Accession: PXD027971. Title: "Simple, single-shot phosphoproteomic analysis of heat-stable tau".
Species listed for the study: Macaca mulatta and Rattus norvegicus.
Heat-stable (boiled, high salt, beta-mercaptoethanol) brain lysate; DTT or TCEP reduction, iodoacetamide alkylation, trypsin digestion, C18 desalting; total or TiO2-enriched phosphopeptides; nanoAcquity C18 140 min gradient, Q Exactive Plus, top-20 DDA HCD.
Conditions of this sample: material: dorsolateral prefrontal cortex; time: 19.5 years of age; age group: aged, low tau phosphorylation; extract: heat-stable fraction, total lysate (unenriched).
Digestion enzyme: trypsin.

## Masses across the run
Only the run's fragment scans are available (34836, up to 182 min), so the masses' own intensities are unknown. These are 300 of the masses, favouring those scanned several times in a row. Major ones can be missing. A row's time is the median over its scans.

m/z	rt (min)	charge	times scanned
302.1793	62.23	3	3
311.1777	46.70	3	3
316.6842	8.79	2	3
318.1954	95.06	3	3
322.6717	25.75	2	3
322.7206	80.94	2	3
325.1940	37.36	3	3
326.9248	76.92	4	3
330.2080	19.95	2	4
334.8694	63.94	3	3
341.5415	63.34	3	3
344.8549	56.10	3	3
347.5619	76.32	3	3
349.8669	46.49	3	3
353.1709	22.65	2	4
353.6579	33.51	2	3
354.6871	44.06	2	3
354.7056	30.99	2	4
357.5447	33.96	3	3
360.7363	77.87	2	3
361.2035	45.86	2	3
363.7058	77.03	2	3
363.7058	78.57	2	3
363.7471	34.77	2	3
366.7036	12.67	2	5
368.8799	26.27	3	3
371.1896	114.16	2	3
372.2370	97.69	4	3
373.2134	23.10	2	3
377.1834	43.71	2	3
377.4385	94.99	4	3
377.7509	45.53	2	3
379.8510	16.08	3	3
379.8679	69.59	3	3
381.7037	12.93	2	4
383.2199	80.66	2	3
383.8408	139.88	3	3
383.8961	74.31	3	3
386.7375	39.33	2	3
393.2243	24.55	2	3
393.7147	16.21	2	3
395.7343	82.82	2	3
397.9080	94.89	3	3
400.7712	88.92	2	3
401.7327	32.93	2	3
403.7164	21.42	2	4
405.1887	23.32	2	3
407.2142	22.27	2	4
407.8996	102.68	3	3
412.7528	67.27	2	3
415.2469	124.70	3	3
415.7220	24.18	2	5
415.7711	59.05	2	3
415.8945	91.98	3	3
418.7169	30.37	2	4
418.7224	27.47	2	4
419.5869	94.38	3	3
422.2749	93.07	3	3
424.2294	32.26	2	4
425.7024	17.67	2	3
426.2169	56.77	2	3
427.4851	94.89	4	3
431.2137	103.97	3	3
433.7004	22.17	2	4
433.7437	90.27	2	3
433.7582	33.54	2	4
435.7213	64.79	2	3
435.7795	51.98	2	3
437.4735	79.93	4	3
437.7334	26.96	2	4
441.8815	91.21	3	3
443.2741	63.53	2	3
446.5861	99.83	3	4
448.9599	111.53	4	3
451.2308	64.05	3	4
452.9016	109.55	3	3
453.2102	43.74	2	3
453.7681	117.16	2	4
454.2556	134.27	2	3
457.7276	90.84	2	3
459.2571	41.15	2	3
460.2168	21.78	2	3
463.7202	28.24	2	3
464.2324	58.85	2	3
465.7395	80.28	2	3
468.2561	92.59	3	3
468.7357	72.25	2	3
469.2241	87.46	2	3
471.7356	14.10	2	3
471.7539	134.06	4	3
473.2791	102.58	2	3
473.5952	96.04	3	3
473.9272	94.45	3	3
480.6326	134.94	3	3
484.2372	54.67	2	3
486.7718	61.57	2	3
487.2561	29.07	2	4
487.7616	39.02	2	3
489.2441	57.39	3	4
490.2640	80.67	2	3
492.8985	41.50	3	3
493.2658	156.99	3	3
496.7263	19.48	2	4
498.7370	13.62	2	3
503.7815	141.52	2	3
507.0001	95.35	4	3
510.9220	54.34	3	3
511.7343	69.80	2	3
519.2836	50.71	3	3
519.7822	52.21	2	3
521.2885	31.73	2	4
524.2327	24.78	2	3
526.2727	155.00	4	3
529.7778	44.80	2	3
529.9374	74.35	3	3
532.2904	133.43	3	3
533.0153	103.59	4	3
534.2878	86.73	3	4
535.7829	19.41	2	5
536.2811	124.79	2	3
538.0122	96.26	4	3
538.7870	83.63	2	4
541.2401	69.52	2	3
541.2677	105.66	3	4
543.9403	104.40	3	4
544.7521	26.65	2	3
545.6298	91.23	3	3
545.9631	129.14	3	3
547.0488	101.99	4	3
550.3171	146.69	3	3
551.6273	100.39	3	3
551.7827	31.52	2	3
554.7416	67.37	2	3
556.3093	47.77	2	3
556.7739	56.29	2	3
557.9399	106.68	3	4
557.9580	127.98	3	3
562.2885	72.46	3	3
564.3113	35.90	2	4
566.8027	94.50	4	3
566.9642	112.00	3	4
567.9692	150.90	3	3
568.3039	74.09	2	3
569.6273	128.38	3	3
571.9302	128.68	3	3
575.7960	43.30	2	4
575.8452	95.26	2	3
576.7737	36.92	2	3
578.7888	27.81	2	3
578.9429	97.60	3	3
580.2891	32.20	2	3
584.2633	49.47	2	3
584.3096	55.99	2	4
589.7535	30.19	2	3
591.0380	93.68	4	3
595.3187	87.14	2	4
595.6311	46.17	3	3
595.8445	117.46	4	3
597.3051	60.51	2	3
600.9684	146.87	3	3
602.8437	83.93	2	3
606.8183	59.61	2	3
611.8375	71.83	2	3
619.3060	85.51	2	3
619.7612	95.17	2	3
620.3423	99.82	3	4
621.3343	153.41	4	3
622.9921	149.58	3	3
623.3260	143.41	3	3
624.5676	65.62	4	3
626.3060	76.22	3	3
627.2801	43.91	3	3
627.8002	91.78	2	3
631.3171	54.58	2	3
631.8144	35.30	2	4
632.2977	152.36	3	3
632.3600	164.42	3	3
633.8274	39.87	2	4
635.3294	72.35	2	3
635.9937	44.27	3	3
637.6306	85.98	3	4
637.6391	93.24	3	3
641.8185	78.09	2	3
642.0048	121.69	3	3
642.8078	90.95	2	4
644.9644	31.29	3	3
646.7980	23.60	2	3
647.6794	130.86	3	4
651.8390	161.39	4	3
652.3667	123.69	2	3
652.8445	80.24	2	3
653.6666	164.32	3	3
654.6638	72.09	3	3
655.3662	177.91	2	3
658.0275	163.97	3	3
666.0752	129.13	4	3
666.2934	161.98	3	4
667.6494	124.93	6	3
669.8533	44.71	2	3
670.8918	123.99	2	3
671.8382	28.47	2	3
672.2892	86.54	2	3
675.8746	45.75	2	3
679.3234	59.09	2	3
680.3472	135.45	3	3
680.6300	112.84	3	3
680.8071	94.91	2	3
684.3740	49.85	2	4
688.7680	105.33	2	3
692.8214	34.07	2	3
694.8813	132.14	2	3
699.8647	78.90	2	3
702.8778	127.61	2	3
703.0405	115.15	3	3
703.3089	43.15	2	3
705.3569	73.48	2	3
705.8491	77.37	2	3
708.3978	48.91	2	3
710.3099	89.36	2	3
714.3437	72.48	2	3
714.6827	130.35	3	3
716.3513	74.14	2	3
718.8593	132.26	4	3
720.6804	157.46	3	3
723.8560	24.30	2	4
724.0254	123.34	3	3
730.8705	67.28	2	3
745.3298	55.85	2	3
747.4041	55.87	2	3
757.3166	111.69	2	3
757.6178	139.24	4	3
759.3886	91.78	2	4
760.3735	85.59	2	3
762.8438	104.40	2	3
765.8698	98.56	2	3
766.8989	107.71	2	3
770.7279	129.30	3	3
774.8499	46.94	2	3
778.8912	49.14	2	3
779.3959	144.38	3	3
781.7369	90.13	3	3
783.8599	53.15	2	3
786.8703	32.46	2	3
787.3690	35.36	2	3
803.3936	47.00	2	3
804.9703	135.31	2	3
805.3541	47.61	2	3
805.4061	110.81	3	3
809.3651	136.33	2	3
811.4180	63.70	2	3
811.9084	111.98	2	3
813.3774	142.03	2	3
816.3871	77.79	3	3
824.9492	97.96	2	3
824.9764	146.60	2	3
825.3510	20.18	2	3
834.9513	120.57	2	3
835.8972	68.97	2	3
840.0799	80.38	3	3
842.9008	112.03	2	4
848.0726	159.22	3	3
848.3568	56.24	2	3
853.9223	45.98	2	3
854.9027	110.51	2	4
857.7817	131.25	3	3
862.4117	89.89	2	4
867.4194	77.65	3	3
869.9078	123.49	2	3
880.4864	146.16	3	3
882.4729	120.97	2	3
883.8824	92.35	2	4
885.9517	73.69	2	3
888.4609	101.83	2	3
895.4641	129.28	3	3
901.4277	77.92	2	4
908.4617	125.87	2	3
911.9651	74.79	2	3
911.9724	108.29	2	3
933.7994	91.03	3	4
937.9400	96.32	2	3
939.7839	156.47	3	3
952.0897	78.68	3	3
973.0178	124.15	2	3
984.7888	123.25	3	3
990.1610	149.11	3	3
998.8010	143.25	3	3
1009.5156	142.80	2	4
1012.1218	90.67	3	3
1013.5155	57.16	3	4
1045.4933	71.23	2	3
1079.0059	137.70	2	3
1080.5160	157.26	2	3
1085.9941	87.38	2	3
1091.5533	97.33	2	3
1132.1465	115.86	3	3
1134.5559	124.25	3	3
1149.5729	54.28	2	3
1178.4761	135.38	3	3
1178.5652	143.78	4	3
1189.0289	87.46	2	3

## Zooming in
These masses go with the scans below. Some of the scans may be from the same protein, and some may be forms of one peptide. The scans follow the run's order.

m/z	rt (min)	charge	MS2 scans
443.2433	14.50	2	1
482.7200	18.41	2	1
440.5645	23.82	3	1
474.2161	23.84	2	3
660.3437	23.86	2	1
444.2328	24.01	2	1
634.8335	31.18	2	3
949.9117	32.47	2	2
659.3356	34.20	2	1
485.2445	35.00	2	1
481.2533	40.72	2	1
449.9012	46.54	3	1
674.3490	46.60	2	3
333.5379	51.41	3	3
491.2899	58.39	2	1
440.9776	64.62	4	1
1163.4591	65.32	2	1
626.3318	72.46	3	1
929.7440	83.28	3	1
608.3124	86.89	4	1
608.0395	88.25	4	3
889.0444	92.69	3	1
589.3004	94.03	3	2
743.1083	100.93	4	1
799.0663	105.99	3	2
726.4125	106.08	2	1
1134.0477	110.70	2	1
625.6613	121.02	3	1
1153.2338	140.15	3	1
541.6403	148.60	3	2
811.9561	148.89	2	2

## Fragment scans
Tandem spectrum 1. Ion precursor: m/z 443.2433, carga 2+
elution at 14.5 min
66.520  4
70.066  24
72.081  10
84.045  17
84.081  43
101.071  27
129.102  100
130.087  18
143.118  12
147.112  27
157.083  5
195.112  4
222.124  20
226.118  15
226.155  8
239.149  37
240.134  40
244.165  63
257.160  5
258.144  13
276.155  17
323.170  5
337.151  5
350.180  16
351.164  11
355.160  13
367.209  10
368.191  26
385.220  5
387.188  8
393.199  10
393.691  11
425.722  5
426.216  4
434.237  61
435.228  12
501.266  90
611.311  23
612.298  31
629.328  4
Ranking:
* QKQPQEK [high, 95%]
Fragment matches: 70.07 is immonium P, 84.05 is immonium E-H2O, 84.08 is immonium K-NH3, 101.07 is a1, 129.10 is y1-H2O, 130.09 is y1-NH3, 147.11 is y1, 226.12 is internal QP, 239.15 is b2-H2O, 240.13 is b2-NH3, 257.16 is b2, 258.14 is y2-H2O, 276.16 is y2, 337.15 is internal PQE-H2O, 355.16 is internal PQE, 367.21 is b3-H2O, 368.19 is b3-NH3, 385.22 is b3, 387.19 is y3-NH3, 434.24 is p-H2O^2+, 501.27 is y4, 611.31 is y5-H2O, 612.30 is y5-NH3, 629.33 is y5

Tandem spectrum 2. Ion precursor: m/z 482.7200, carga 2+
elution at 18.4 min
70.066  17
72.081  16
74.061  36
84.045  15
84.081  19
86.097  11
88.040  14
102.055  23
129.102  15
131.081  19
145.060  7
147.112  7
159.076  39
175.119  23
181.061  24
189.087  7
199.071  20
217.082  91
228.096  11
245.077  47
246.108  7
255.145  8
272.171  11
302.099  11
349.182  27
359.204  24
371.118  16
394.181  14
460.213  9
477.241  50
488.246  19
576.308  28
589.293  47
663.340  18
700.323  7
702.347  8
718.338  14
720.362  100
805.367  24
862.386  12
Ranking:
* DEGSVQSSR [very high, 99%]
Fragment matches: 72.08 is immonium V, 84.05 is immonium E-H2O, 88.04 is a1, 102.06 is immonium E, 145.06 is internal GS, 175.12 is y1, 217.08 is a2, 245.08 is b2, 302.10 is b3, 349.18 is y3, 371.12 is b4-H2O, 460.21 is y4-NH3, 477.24 is y4, 576.31 is y5, 663.34 is y6, 702.35 is y7-H2O, 720.36 is y7
Another precursor seems to contribute: TGSETESPR [z=2] - 159.08 is b2, 246.11 is b3, 272.17 is y2, 359.20 is y3, 488.25 is y4, 589.29 is y5, 718.34 is y6, 805.37 is y7, 862.39 is y8

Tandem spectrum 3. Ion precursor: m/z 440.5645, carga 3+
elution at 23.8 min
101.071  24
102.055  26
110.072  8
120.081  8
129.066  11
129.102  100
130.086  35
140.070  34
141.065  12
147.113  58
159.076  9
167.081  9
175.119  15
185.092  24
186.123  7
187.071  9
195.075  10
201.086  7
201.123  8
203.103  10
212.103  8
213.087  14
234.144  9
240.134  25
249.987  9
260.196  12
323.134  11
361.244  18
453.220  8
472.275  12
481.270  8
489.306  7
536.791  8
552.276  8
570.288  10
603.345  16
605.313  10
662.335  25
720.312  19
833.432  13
Ranking:
* ETQKTENQTIK [very high, 99%]
Fragment matches: 101.07 is immonium Q, 102.06 is a1, 129.10 is y1-H2O, 130.09 is y1-NH3, 147.11 is y1, 203.10 is a2, 213.09 is b2-H2O, 260.20 is y2, 361.24 is y3, 472.28 is y4-NH3, 481.27 is y8^2+, 489.31 is y4, 570.29 is b5-H2O, 603.35 is y5, 833.43 is y7

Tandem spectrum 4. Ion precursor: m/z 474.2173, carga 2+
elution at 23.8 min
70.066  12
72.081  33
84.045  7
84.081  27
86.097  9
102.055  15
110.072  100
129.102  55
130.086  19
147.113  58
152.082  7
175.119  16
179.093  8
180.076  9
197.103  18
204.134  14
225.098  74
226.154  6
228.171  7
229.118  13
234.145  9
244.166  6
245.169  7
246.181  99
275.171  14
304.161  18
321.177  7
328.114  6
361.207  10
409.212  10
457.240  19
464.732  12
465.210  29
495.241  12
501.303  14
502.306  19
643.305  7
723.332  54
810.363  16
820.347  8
Ranking:
* HSPMSSSSK [very high, 99%]
Fragment matches: 70.07 is immonium P, 84.08 is immonium K-NH3, 110.07 is immonium H, 129.10 is y1-H2O, 130.09 is y1-NH3, 147.11 is y1, 197.10 is a2, 225.10 is b2, 234.15 is y2, 321.18 is y3, 465.21 is p-H2O^2+, 495.24 is y5, 723.33 is y7, 810.36 is y8

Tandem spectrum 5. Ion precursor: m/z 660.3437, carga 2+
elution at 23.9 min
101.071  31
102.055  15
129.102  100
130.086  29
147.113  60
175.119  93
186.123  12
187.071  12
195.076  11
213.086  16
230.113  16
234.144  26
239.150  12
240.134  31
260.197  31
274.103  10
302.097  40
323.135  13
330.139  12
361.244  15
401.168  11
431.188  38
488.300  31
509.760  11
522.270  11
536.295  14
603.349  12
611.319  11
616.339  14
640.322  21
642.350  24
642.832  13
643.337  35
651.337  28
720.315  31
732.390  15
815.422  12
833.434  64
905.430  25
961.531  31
Same neutral mass as scan 3, at another charge and at about the same time. Recurring here: that scan's y1, y2, y3, y5 and y7.
Ranking:
* ETQKTENQTIK [very high, 99%]
Fragment matches: 101.07 is immonium Q, 102.06 is a1, 129.10 is y1-H2O, 130.09 is y1-NH3, 147.11 is y1, 213.09 is b2-H2O, 260.20 is y2, 361.24 is y3, 536.30 is y9-H2O^2+, 603.35 is y5, 651.34 is p-H2O^2+, 732.39 is y6, 815.42 is y7-H2O, 833.43 is y7, 961.53 is y8

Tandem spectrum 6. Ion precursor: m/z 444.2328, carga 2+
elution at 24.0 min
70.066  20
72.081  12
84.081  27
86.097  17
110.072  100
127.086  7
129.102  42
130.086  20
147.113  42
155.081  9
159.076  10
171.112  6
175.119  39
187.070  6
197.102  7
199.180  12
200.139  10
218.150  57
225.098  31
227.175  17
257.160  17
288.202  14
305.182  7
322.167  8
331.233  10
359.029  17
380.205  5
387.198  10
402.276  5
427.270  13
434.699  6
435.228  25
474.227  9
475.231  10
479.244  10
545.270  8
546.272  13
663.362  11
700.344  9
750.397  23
Ranking:
* HSALSSSAK [very high, 99%]
Fragment matches: 84.08 is immonium K-NH3, 86.10 is immonium L/I, 110.07 is immonium H, 129.10 is y1-H2O, 130.09 is y1-NH3, 147.11 is y1, 159.08 is internal SA, 197.10 is a2, 200.14 is y2-H2O, 218.15 is y2, 225.10 is b2, 305.18 is y3, 435.23 is p-H2O^2+, 479.24 is y5, 663.36 is y7, 750.40 is y8

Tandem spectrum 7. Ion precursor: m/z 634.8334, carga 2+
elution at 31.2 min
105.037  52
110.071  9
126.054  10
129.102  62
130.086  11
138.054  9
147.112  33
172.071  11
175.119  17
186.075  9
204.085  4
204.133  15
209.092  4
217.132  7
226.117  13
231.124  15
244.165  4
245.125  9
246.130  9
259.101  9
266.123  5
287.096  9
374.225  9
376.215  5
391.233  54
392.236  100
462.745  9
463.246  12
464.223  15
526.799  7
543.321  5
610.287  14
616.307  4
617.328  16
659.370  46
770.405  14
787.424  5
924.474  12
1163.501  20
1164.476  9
Ranking:
* TDKHQPVSTAGK [very high, 99%]
Fragment matches: 110.07 is immonium H, 129.10 is y1-H2O, 130.09 is y1-NH3, 147.11 is y1, 204.13 is y2, 376.22 is y4, 462.75 is y9^2+, 463.25 is y5, 464.22 is b4-H2O, 526.80 is y10^2+, 610.29 is b5, 659.37 is y7, 770.41 is y8-NH3, 787.42 is y8, 924.47 is y9

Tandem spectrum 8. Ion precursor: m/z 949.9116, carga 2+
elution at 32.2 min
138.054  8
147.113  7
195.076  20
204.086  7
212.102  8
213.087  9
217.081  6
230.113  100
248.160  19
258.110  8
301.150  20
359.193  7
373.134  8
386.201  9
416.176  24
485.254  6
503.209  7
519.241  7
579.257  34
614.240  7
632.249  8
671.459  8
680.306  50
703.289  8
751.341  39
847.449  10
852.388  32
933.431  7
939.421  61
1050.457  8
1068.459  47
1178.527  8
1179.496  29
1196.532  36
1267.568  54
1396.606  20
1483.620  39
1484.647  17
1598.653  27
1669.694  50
Ranking:
* TQADSEAQESTATSDETK [very high, 99%]
Fragment matches: 147.11 is y1, 212.10 is b2-H2O, 213.09 is b2-NH3, 217.08 is internal SE, 230.11 is b2, 248.16 is y2, 258.11 is internal QE, 301.15 is b3, 359.19 is y3-H2O, 416.18 is b4, 503.21 is b5, 579.26 is y5, 614.24 is b6-H2O, 632.25 is b6, 680.31 is y6, 703.29 is b7, 751.34 is y7, 852.39 is y8, 939.42 is y9, 1050.46 is y10-H2O, 1068.46 is y10, 1178.53 is y11-H2O, 1179.50 is y11-NH3, 1196.53 is y11, 1267.57 is y12, 1396.61 is y13, 1483.62 is y14, 1598.65 is y15, 1669.69 is y16

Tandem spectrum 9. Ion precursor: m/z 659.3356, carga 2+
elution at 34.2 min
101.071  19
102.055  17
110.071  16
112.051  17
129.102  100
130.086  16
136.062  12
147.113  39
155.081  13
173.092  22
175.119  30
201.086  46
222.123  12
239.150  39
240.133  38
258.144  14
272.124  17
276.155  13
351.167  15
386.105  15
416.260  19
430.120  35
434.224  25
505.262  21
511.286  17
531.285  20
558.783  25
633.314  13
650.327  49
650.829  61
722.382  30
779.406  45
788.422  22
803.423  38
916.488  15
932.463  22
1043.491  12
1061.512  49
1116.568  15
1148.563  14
Ranking:
* QKEEGLQASAEK [very high, 99%]
Fragment matches: 101.07 is a1, 102.06 is immonium E, 129.10 is y1-H2O, 130.09 is y1-NH3, 147.11 is y1, 173.09 is internal AE-CO, 201.09 is internal AE, 239.15 is b2-H2O, 240.13 is b2-NH3, 258.14 is y2-H2O, 276.16 is y2, 434.22 is y4, 505.26 is y5, 633.31 is y6, 650.33 is p-H2O^2+, 650.83 is p-NH3^2+, 803.42 is y8, 932.46 is y9, 1043.49 is y10-H2O, 1061.51 is y10

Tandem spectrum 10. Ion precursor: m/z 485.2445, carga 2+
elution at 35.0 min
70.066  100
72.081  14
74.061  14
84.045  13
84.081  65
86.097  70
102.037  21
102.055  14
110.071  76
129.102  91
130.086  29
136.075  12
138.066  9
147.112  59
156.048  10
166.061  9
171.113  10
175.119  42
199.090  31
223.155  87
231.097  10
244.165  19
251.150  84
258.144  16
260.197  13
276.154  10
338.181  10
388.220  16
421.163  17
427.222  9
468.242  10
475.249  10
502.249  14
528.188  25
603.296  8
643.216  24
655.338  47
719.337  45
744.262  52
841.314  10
Ranking:
* HLPM(ox)SPSGK [very high, 99%]
Fragment matches: 70.07 is immonium P, 84.08 is immonium K-NH3, 86.10 is immonium L/I, 110.07 is immonium H, 129.10 is y1-H2O, 130.09 is y1-NH3, 147.11 is y1, 223.16 is a2, 251.15 is b2, 388.22 is y4, 475.25 is y5, 655.34 is y7-CH4SO, 719.34 is y7

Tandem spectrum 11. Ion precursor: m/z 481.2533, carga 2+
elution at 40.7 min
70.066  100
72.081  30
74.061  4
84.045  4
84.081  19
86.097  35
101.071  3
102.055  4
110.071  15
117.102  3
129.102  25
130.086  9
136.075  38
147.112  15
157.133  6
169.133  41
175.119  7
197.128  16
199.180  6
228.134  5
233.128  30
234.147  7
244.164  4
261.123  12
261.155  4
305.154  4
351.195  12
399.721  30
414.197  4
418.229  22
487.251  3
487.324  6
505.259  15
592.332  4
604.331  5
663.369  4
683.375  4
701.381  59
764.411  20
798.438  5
Ranking:
* YPPVSPSSK [very high, 99%]
Fragment matches: 70.07 is immonium P, 72.08 is immonium V, 84.08 is immonium K-NH3, 129.10 is y1-H2O, 130.09 is y1-NH3, 136.08 is immonium Y, 147.11 is y1, 169.13 is internal PV-CO, 197.13 is internal PV, 233.13 is a2, 234.15 is y2, 261.12 is b2, 351.20 is y7^2+, 399.72 is y8^2+, 418.23 is y4, 487.25 is y5-H2O, 505.26 is y5, 604.33 is y6, 683.38 is y7-H2O, 701.38 is y7, 798.44 is y8

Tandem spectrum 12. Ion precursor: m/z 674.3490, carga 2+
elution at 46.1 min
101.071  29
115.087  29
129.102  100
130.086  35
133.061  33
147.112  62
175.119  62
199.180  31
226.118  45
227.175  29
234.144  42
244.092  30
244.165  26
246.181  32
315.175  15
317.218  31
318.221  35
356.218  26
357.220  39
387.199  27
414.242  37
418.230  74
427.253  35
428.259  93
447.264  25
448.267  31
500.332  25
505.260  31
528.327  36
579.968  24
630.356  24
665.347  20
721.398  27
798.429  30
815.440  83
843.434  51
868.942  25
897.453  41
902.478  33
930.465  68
Relative to scan 11, the neutral mass is about 386.19 Da heavier. Recurring here: scan 11's y1, y2, y4, y5 and y8.
Ranking:
* TERYPPVSPSSK [very high, 99%]
Fragment matches: 129.10 is y1-H2O, 130.09 is y1-NH3, 147.11 is y1, 234.14 is y2, 387.20 is b3, 418.23 is y4, 505.26 is y5, 665.35 is p-H2O^2+, 798.43 is y8, 815.44 is a7, 843.43 is b7, 930.47 is b8

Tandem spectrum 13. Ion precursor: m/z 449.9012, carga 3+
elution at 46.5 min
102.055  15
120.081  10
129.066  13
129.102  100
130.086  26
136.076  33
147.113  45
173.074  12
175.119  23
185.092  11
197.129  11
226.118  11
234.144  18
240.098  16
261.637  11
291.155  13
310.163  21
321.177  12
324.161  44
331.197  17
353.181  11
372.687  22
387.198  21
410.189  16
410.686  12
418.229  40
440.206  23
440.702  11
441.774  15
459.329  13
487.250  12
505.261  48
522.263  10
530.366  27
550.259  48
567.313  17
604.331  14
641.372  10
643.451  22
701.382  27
Same neutral mass as scan 12, at another charge and at about the same time. Recurring here: that scan's b3, y1, y2, y4 and y5.
Ranking:
* TERYPPVSPSSK [very high, 99%]
Fragment matches: 102.06 is immonium E, 129.10 is y1-H2O, 130.09 is y1-NH3, 136.08 is immonium Y, 147.11 is y1, 185.09 is internal SP, 197.13 is internal PV, 234.14 is y2, 321.18 is y3, 324.16 is b5^2+, 372.69 is b6^2+, 387.20 is b3, 418.23 is y4, 487.25 is y5-H2O, 505.26 is y5, 522.26 is a4, 550.26 is b4, 604.33 is y6, 701.38 is y7

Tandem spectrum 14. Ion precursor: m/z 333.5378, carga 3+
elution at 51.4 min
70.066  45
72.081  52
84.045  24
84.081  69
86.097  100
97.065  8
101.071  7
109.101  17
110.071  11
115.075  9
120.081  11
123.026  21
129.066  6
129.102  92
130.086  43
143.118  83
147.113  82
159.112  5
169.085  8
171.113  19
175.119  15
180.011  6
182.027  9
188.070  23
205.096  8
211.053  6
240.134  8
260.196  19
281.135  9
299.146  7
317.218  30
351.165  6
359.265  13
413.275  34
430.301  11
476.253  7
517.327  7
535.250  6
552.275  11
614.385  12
Ranking:
* QQKPSLGIK [very high, 99%]
Fragment matches: 70.07 is immonium P, 84.05 is immonium Q-NH3, 84.08 is immonium K-NH3, 86.10 is immonium L/I, 101.07 is a1, 129.10 is y1-H2O, 130.09 is y1-NH3, 143.12 is internal LG-CO, 147.11 is y1, 159.11 is y3^2+, 171.11 is internal LG, 260.20 is y2, 317.22 is y3, 413.28 is y4-NH3, 430.30 is y4, 552.28 is b5-NH3, 614.39 is y6

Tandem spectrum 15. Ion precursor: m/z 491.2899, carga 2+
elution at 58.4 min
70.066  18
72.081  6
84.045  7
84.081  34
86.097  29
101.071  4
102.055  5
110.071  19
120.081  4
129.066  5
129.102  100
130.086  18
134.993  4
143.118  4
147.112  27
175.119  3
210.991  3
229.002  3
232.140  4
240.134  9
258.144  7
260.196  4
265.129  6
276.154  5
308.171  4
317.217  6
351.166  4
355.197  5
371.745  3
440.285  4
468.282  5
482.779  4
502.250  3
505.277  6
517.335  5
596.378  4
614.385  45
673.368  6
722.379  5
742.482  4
Compared with scan 14, this peptide measures about 17.03 Da lighter. Shared peaks include that scan's y1, y2, y3 and y6.
Ranking:
* (pyro)-QQKPSLGIK [very high, 99%]
Fragment matches: 70.07 is immonium P, 84.05 is a1, 84.08 is immonium K-NH3, 86.10 is immonium L/I, 101.07 is immonium Q, 129.10 is y1-H2O, 130.09 is y1-NH3, 147.11 is y1, 240.13 is internal SLG-H2O, 258.14 is internal SLG, 260.20 is y2, 317.22 is y3, 351.17 is b3-NH3, 355.20 is internal PSLG, 371.75 is y7^2+, 468.28 is internal PSLGI, 482.78 is p-NH3^2+, 517.34 is y5, 596.38 is y6-H2O, 614.39 is y6, 722.38 is b7, 742.48 is y7

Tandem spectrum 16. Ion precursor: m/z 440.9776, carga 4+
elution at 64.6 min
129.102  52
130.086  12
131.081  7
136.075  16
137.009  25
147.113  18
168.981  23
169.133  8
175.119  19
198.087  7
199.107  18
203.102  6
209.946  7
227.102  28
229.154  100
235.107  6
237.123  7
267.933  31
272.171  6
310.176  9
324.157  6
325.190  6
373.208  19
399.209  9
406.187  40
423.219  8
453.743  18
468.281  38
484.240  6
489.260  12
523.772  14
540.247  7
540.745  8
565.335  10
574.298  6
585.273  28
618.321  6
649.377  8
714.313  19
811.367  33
Ranking:
* KIPEPVQSAPEGESHR [high, 90%]
Fragment matches: 175.12 is y1, 324.16 is internal PEP, 399.21 is y3, 406.19 is y7^2+, 468.28 is b4, 540.25 is y10-H2O^2+, 540.75 is y10-H2O^2+ isotope, 565.34 is b5, 585.27 is y5, 714.31 is y6, 811.37 is y7

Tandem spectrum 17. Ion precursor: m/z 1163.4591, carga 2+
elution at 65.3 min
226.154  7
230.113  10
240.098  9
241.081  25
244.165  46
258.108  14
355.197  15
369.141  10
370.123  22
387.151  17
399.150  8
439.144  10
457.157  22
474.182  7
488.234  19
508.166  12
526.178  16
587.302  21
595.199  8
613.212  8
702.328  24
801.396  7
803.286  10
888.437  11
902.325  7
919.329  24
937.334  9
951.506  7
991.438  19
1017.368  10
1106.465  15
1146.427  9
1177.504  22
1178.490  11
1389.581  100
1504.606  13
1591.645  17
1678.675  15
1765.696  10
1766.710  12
Ranking:
* QEESSSSSDPDADCSVDVDEPK [very high, 99%]
Fragment matches: 226.15 is y2-H2O, 230.11 is a2, 240.10 is b2-H2O, 241.08 is b2-NH3, 244.17 is y2, 258.11 is b2, 355.20 is y3-H2O, 369.14 is b3-H2O, 370.12 is b3-NH3, 387.15 is b3, 399.15 is internal DPDA, 457.16 is b4-NH3, 474.18 is b4, 488.23 is y4, 587.30 is y5, 702.33 is y6, 801.40 is y7, 888.44 is y8, 919.33 is b9-H2O, 937.33 is b9, 991.44 is y9, 1017.37 is b10-NH3, 1106.47 is y10, 1177.50 is y11, 1389.58 is y13, 1504.61 is y14, 1591.65 is y15, 1678.68 is y16, 1765.70 is y17, 1766.71 is y17 isotope

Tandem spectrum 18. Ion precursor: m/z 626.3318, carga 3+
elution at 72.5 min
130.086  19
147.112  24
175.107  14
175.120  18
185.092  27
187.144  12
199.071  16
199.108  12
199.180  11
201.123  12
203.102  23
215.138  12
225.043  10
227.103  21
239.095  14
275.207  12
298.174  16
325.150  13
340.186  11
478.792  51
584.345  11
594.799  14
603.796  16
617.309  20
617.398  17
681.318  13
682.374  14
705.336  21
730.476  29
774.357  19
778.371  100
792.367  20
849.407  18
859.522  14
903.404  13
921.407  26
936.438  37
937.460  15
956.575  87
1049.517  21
Ranking:
* KVSSSSESEPELTQLKK [very high, 99%]
Fragment matches: 130.09 is y1-NH3, 147.11 is y1, 187.14 is internal LT-CO, 199.11 is internal EP-CO, 215.14 is internal LT, 227.10 is internal EP, 275.21 is y2, 298.17 is b3-NH3, 340.19 is internal PEL, 478.79 is y8^2+, 617.40 is y5, 681.32 is b13^2+, 682.37 is internal PELTQL, 705.34 is b7, 730.48 is y6, 774.36 is b8-H2O, 792.37 is b8, 859.52 is y7, 903.40 is b9-H2O, 921.41 is b9, 956.58 is y8

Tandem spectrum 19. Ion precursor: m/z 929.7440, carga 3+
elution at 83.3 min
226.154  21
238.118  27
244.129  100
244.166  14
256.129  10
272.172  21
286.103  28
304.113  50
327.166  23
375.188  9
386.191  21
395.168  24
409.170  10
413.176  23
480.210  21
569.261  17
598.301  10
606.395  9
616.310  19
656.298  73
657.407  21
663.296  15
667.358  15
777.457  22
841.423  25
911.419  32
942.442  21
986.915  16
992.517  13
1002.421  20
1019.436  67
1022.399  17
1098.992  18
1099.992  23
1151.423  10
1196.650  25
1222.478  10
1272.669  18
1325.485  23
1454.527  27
Ranking:
* TSDVSTPKPAVIHECAEEDDSENGEK [high, 90%]
Fragment matches: 286.10 is b3-H2O, 304.11 is b3, 606.40 is internal PKPAVI, 663.30 is y6, 667.36 is b13^2+, 1022.40 is y9, 1098.99 is y20^2+, 1151.42 is y10, 1196.65 is b12, 1222.48 is y11, 1325.49 is y12, 1454.53 is y13

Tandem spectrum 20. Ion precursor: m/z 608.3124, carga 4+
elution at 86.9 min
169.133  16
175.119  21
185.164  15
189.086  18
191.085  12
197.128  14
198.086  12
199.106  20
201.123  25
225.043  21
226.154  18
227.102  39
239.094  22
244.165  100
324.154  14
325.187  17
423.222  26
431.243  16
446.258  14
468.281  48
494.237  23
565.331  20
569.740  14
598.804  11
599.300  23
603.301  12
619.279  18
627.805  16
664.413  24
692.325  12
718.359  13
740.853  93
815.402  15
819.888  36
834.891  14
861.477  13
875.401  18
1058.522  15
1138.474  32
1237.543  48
Against scan 16, the neutral mass is about 669.34 Da heavier. Shared peaks include that scan's b4 and b5. Shifted by that mass, divided by the ion's charge: that scan's y7^2+ to 740.85 (y13^2+ here).
Ranking:
* KIPEPVQSAPEGESHRESEVPK [high, 90%]
Fragment matches: 169.13 is internal PV-CO, 197.13 is internal PV, 199.11 is internal PE-CO, 226.15 is y2-H2O, 227.10 is internal PE, 244.17 is y2, 324.15 is internal PEP, 325.19 is internal PVQ, 423.22 is internal PEPV, 431.24 is b8-H2O^2+, 468.28 is b4, 494.24 is y13^3+, 565.33 is b5, 599.30 is y10^2+, 627.81 is y11^2+, 692.33 is y12^2+, 740.85 is y13^2+, 819.89 is y15^2+, 861.48 is b8-H2O, 875.40 is y16-NH3^2+

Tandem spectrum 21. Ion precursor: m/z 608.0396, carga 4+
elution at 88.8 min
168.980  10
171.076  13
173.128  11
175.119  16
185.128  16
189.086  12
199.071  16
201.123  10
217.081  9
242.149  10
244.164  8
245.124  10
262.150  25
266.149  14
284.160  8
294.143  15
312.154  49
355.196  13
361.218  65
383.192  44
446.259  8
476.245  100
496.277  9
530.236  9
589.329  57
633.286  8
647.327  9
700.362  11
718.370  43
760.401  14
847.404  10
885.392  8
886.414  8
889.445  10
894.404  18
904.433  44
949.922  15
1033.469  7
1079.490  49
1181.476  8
Ranking:
* ESLALQGSHEKDTEGEELDVSR [very high, 99%]
Fragment matches: 173.13 is internal SL-CO, 175.12 is y1, 185.13 is internal LA, 189.09 is a2, 199.07 is b2-H2O, 201.12 is internal SL, 217.08 is b2, 242.15 is internal LQ, 245.12 is y2-NH3, 262.15 is y2, 312.15 is b3-H2O, 361.22 is y3, 383.19 is b4-H2O, 476.25 is y4, 496.28 is b5-H2O, 589.33 is y5, 700.36 is y6-H2O, 718.37 is y6, 885.39 is y16-H2O^2+, 894.40 is y16^2+, 904.43 is y8, 949.92 is y17-NH3^2+, 1033.47 is y9

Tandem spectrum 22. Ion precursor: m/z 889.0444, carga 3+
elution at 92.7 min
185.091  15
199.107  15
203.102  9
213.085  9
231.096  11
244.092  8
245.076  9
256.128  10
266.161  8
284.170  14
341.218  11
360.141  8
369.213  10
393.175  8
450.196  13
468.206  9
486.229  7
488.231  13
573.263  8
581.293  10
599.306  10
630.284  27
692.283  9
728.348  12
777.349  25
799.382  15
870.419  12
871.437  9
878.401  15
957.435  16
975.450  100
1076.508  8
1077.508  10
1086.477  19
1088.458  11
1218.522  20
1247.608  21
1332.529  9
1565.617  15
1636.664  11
Ranking:
* ETPTGLTEEAACDEDQPTFGSSDHK [very high, 99%]
Fragment matches: 199.11 is internal TP, 203.10 is a2, 213.09 is b2-H2O, 231.10 is b2, 244.09 is internal DQ, 245.08 is internal DE, 256.13 is internal PTG, 266.16 is y2-H2O, 284.17 is y2, 360.14 is internal TEE, 369.21 is internal PTGL, 393.18 is internal TFGS, 468.21 is b5-H2O, 486.23 is b5, 488.23 is y9^2+, 573.26 is y5, 581.29 is b6-H2O, 599.31 is b6, 630.28 is y6, 777.35 is y7, 878.40 is y8, 957.44 is y9-H2O, 975.45 is y9, 1086.48 is y10-NH3, 1218.52 is y11, 1565.62 is y14, 1636.66 is y15

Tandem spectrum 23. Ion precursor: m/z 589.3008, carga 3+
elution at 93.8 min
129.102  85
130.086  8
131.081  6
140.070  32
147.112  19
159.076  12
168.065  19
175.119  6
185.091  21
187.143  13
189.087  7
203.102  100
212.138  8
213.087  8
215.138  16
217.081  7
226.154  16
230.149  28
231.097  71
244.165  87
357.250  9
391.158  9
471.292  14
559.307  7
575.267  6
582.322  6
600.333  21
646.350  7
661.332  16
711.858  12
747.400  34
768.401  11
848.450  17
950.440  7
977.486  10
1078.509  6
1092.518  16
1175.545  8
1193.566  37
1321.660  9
Ranking:
* TEITKTDETFENLPK [very high, 99%]
Fragment matches: 129.10 is y1-H2O, 130.09 is y1-NH3, 147.11 is y1, 187.14 is internal IT-CO, 189.09 is internal TD-CO, 203.10 is a2, 212.14 is internal TK-H2O, 213.09 is b2-H2O, 215.14 is internal IT, 217.08 is internal TD, 226.15 is y2-H2O, 230.15 is internal TK, 231.10 is b2, 244.17 is y2, 357.25 is y3, 391.16 is internal FEN, 471.29 is y4, 575.27 is b10-NH3^2+, 582.32 is y5-H2O, 600.33 is y5, 661.33 is y11^2+, 711.86 is y12^2+, 747.40 is y6, 768.40 is y13^2+, 848.45 is y7, 977.49 is y8, 1092.52 is y9, 1175.55 is y10-H2O, 1193.57 is y10, 1321.66 is y11

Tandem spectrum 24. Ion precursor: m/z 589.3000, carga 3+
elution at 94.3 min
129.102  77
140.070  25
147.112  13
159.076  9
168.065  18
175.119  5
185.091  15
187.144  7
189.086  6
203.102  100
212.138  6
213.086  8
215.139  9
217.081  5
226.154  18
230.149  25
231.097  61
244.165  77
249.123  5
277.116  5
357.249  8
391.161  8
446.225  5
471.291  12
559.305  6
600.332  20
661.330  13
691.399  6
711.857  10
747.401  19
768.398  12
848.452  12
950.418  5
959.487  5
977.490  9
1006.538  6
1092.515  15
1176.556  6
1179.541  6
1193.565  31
Same precursor as scan 23. Shared peaks include that scan's y6, y7, y8, y9, y10, y11^2+, y12^2+ and y13^2+.
Ranking:
* TEITKTDETFENLPK [very high, 99%]
Fragment matches: 129.10 is y1-H2O, 147.11 is y1, 187.14 is internal IT-CO, 189.09 is internal TD-CO, 203.10 is a2, 212.14 is internal TK-H2O, 213.09 is b2-H2O, 215.14 is internal IT, 217.08 is internal TD, 226.15 is y2-H2O, 230.15 is internal TK, 231.10 is b2, 244.17 is y2, 249.12 is internal TF, 277.12 is internal FE, 357.25 is y3, 391.16 is internal FEN, 446.23 is internal TKTD, 471.29 is y4, 600.33 is y5, 661.33 is y11^2+, 711.86 is y12^2+, 747.40 is y6, 768.40 is y13^2+, 848.45 is y7, 959.49 is y8-H2O, 977.49 is y8, 1092.52 is y9, 1193.57 is y10

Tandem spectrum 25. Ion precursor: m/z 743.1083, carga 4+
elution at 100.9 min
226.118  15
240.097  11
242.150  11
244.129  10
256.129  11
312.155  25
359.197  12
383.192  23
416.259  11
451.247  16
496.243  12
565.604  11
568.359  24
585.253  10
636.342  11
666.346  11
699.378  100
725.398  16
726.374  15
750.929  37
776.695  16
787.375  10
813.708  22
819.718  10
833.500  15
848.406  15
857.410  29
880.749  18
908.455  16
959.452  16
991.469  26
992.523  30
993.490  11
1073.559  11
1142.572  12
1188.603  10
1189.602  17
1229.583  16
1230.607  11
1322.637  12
Ranking:
* ESLALQGSHEKDTEGEELDVSRAESPR [high, 90%]
Fragment matches: 312.16 is b3-H2O, 359.20 is y3, 383.19 is b4-H2O, 451.25 is y8^2+, 699.38 is b7, 776.70 is y21^3+, 787.38 is y14^2+, 880.75 is y24^3+, 959.45 is y17^2+

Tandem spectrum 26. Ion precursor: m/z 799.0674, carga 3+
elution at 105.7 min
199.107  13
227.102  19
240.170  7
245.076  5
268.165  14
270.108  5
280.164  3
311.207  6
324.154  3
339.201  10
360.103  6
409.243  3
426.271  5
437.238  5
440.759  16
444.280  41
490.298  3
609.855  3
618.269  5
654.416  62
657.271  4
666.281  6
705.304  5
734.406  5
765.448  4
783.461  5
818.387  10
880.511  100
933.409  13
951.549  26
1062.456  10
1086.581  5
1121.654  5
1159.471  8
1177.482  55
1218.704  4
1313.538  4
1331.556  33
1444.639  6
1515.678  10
Ranking:
* KGSSEESLDEDPGLAPEPLPTVK [very high, 99%]
Fragment matches: 199.11 is internal PT, 227.10 is internal PE, 245.08 is internal DE, 268.17 is internal PGL, 270.11 is internal DPG, 324.15 is internal PEP, 339.20 is internal PGLA, 360.10 is internal DED, 409.24 is internal PLPT, 426.27 is y4-H2O, 437.24 is internal PEPL, 440.76 is y8^2+, 444.28 is y4, 609.86 is y12^2+, 618.27 is b6, 654.42 is y6, 657.27 is b13-H2O^2+, 666.28 is b13^2+, 705.30 is b7, 765.45 is y7-H2O, 783.46 is y7, 818.39 is b8, 880.51 is y8, 933.41 is b9, 951.55 is y9, 1062.46 is b10, 1121.65 is y11, 1159.47 is b11-H2O, 1177.48 is b11, 1218.70 is y12, 1313.54 is b13-H2O, 1331.56 is b13, 1444.64 is b14, 1515.68 is b15

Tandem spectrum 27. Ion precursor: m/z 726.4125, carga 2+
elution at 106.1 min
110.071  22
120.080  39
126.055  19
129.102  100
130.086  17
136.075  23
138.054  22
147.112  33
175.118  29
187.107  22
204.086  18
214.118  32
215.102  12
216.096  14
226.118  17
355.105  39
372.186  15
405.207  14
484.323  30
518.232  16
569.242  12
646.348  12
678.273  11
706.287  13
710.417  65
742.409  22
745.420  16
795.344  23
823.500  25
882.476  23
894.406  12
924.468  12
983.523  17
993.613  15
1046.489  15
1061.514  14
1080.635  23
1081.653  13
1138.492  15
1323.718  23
Ranking:
* KGADSGLLPEPVIR [very high, 99%]
Fragment matches: 175.12 is y1, 372.19 is b4, 484.32 is y4, 710.42 is y6, 742.41 is b8, 823.50 is y7, 993.61 is y9, 1080.64 is y10, 1323.72 is y13

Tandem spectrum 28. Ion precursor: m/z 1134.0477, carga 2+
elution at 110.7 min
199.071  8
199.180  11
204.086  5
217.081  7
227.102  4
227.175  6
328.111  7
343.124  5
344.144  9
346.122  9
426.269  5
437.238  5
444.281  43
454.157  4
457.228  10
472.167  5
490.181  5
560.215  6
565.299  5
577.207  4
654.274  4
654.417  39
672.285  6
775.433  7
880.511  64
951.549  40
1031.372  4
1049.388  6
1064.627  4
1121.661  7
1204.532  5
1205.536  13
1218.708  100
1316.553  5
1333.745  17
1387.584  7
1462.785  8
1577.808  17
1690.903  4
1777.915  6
Relative to scan 26, this peptide measures about 128.10 Da lighter. The peaks in common include that scan's y4, y6, y8, y9, y11 and y12. Shifted by that mass: that scan's b6 to 490.18 (b5 here), b7 to 577.21 (b6 here), b11 to 1049.39 (b10 here), b14 to 1316.55 (b13 here), b15 to 1387.58 (b14 here).
Ranking:
* GSSEESLDEDPGLAPEPLPTVK [very high, 99%]
Fragment matches: 199.07 is internal SE-H2O, 217.08 is internal SE, 227.10 is internal PE, 328.11 is internal SEE-H2O, 343.12 is b4-H2O, 346.12 is internal SEE, 426.27 is y4-H2O, 437.24 is internal PEPL, 444.28 is y4, 472.17 is b5-H2O, 490.18 is b5, 565.30 is internal PGLAPE, 577.21 is b6, 654.42 is y6, 672.29 is b7-H2O, 880.51 is y8, 951.55 is y9, 1031.37 is b10-H2O, 1049.39 is b10, 1064.63 is y10, 1121.66 is y11, 1218.71 is y12, 1316.55 is b13, 1333.75 is y13, 1387.58 is b14, 1462.79 is y14, 1577.81 is y15, 1690.90 is y16, 1777.92 is y17

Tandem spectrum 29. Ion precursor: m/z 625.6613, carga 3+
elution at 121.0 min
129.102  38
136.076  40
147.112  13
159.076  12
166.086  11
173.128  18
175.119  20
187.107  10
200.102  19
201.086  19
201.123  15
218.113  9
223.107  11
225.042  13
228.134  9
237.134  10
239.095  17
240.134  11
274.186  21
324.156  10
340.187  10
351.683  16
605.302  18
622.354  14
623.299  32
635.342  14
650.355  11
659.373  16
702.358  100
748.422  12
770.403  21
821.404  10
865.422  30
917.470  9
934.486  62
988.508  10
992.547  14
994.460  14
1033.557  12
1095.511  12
Ranking:
* QKAPLEITEYPCVEVR [high, 90%]
Fragment matches: 136.08 is immonium Y, 175.12 is y1, 240.13 is b2-NH3, 274.19 is y2, 340.19 is internal PLE, 351.68 is y6^2+, 605.30 is y5, 650.36 is b6-NH3, 702.36 is y6, 865.42 is y7, 992.55 is b9-H2O, 994.46 is y8, 1095.51 is y9

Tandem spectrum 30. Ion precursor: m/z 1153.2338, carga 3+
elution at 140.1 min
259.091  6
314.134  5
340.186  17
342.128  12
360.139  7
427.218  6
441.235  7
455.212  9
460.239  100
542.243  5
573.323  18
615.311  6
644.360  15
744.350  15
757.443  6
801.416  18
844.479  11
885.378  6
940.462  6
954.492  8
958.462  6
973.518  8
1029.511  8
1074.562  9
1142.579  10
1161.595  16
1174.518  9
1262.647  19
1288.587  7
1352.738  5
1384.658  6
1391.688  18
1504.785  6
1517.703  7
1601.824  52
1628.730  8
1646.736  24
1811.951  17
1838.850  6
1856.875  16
Ranking:
* EETLSEDVKEGATGAEPLPLETSTESLALPESK [very high, 99%]
Fragment matches: 259.09 is b2, 314.13 is internal PES, 340.19 is internal EPL, 342.13 is b3-H2O, 360.14 is b3, 427.22 is internal LPES, 441.24 is internal PLET, 455.21 is b4-H2O, 460.24 is y4, 542.24 is b5-H2O, 573.32 is y5, 644.36 is y6, 757.44 is y7, 801.42 is y15^2+, 844.48 is y8, 885.38 is b8-H2O, 973.52 is y9, 1074.56 is y10, 1161.60 is y11, 1262.65 is y12, 1288.59 is b12, 1391.69 is y13, 1517.70 is b15, 1601.82 is y15, 1628.73 is b16-H2O, 1646.74 is b16, 1811.95 is y17, 1838.85 is b18-H2O, 1856.88 is b18

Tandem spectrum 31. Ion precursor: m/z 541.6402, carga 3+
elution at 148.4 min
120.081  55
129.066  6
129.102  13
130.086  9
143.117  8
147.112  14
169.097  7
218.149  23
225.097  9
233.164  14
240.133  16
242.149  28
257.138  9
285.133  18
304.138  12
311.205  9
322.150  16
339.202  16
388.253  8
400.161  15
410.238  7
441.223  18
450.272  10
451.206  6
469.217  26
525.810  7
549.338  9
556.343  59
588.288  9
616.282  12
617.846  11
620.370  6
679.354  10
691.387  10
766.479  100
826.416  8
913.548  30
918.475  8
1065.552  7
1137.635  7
Ranking:
* AGIFPSHFPLPAAVAK [very high, 99%]
Fragment matches: 120.08 is immonium F, 129.07 is b2, 129.10 is y1-H2O, 130.09 is y1-NH3, 147.11 is y1, 169.10 is internal PA, 218.15 is y2, 225.10 is internal SH, 240.13 is internal PAA, 242.15 is b3, 257.14 is internal HF-CO, 285.13 is internal HF, 304.14 is internal PSH-H2O, 322.15 is internal PSH, 339.20 is internal PAAV, 388.25 is y4, 410.24 is internal PAAVA, 450.27 is internal PLPAA, 469.22 is internal FPSH, 525.81 is y10^2+, 549.34 is internal PLPAAV, 556.34 is y6, 617.85 is y12^2+, 679.35 is internal PSHFPL, 691.39 is y13^2+, 766.48 is y8, 913.55 is y9, 1137.64 is y11

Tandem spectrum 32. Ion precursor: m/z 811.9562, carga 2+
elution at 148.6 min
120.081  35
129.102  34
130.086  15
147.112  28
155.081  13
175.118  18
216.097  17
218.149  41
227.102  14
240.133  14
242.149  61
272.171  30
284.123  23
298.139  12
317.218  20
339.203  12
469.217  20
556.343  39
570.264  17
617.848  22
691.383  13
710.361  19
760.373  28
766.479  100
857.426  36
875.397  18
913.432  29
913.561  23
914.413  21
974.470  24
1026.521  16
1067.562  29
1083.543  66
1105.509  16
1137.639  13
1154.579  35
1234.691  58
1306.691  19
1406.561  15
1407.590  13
The same neutral mass as scan 31, in a different charge state and at about the same time. The peaks in common include scan 31's b3, y1, y2, y6, y8, y11, y12^2+ and y13^2+.
Ranking:
* AGIFPSHFPLPAAVAK [very high, 99%]
Fragment matches: 120.08 is immonium F, 129.10 is y1-H2O, 130.09 is y1-NH3, 147.11 is y1, 218.15 is y2, 240.13 is internal PAA, 242.15 is b3, 317.22 is y3, 339.20 is internal PAAV, 469.22 is internal FPSH, 556.34 is y6, 617.85 is y12^2+, 691.38 is y13^2+, 710.36 is b7, 766.48 is y8, 857.43 is b8, 1067.56 is b10, 1137.64 is y11, 1234.69 is y12, 1306.69 is b13

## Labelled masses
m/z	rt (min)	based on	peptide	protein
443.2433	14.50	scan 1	QKQPQEK	ANK2
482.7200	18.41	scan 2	DEGSVQSSR	ANK2
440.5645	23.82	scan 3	ETQKTENQTIK	ANK2
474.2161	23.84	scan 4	HSPMSSSSK	ANK2
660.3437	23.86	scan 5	ETQKTENQTIK	ANK2
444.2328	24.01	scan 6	HSALSSSAK	ANK2
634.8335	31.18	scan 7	TDKHQPVSTAGK	ANK2
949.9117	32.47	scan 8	TQADSEAQESTATSDETK	ANK2
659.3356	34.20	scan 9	QKEEGLQASAEK	ANK2
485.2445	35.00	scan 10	HLPM(ox)SPSGK	ANK2
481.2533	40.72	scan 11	YPPVSPSSK	ANK2
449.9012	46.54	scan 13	TERYPPVSPSSK	ANK2
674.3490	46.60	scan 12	TERYPPVSPSSK	ANK2
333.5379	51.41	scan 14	QQKPSLGIK	ANK2
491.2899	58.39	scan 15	(pyro)-QQKPSLGIK	ANK2
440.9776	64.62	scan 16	KIPEPVQSAPEGESHR	ANK2
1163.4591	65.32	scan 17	QEESSSSSDPDADCSVDVDEPK	ANK2
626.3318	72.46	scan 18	KVSSSSESEPELTQLKK	ANK2
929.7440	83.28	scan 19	TSDVSTPKPAVIHECAEEDDSENGEK	ANK2
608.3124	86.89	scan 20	KIPEPVQSAPEGESHRESEVPK	ANK2
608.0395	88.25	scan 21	ESLALQGSHEKDTEGEELDVSR	ANK2
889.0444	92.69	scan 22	ETPTGLTEEAACDEDQPTFGSSDHK	ANK2
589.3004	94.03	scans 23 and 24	TEITKTDETFENLPK	ANK2
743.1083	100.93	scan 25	ESLALQGSHEKDTEGEELDVSRAESPR	ANK2
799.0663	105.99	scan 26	KGSSEESLDEDPGLAPEPLPTVK	ANK2
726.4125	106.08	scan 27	KGADSGLLPEPVIR	ANK2
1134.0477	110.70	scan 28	GSSEESLDEDPGLAPEPLPTVK	ANK2
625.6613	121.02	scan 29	QKAPLEITEYPCVEVR	ANK2
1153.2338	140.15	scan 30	EETLSEDVKEGATGAEPLPLETSTESLALPESK	a variant or close relative of ANK2
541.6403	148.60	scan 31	AGIFPSHFPLPAAVAK	ANK2
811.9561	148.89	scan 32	AGIFPSHFPLPAAVAK	ANK2

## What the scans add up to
- Scans 1, 2, 3, 4, 5, 6, 7, 8, 9, 10, 11, 12, 13, 14, 15, 16, 17, 18, 19, 20, 21, 22, 23, 24, 25, 26, 27, 28, 29, 30, 31 and 32: 27 peptides of Ankyrin 2 (ANK2, F7H4E8) or of its close relatives.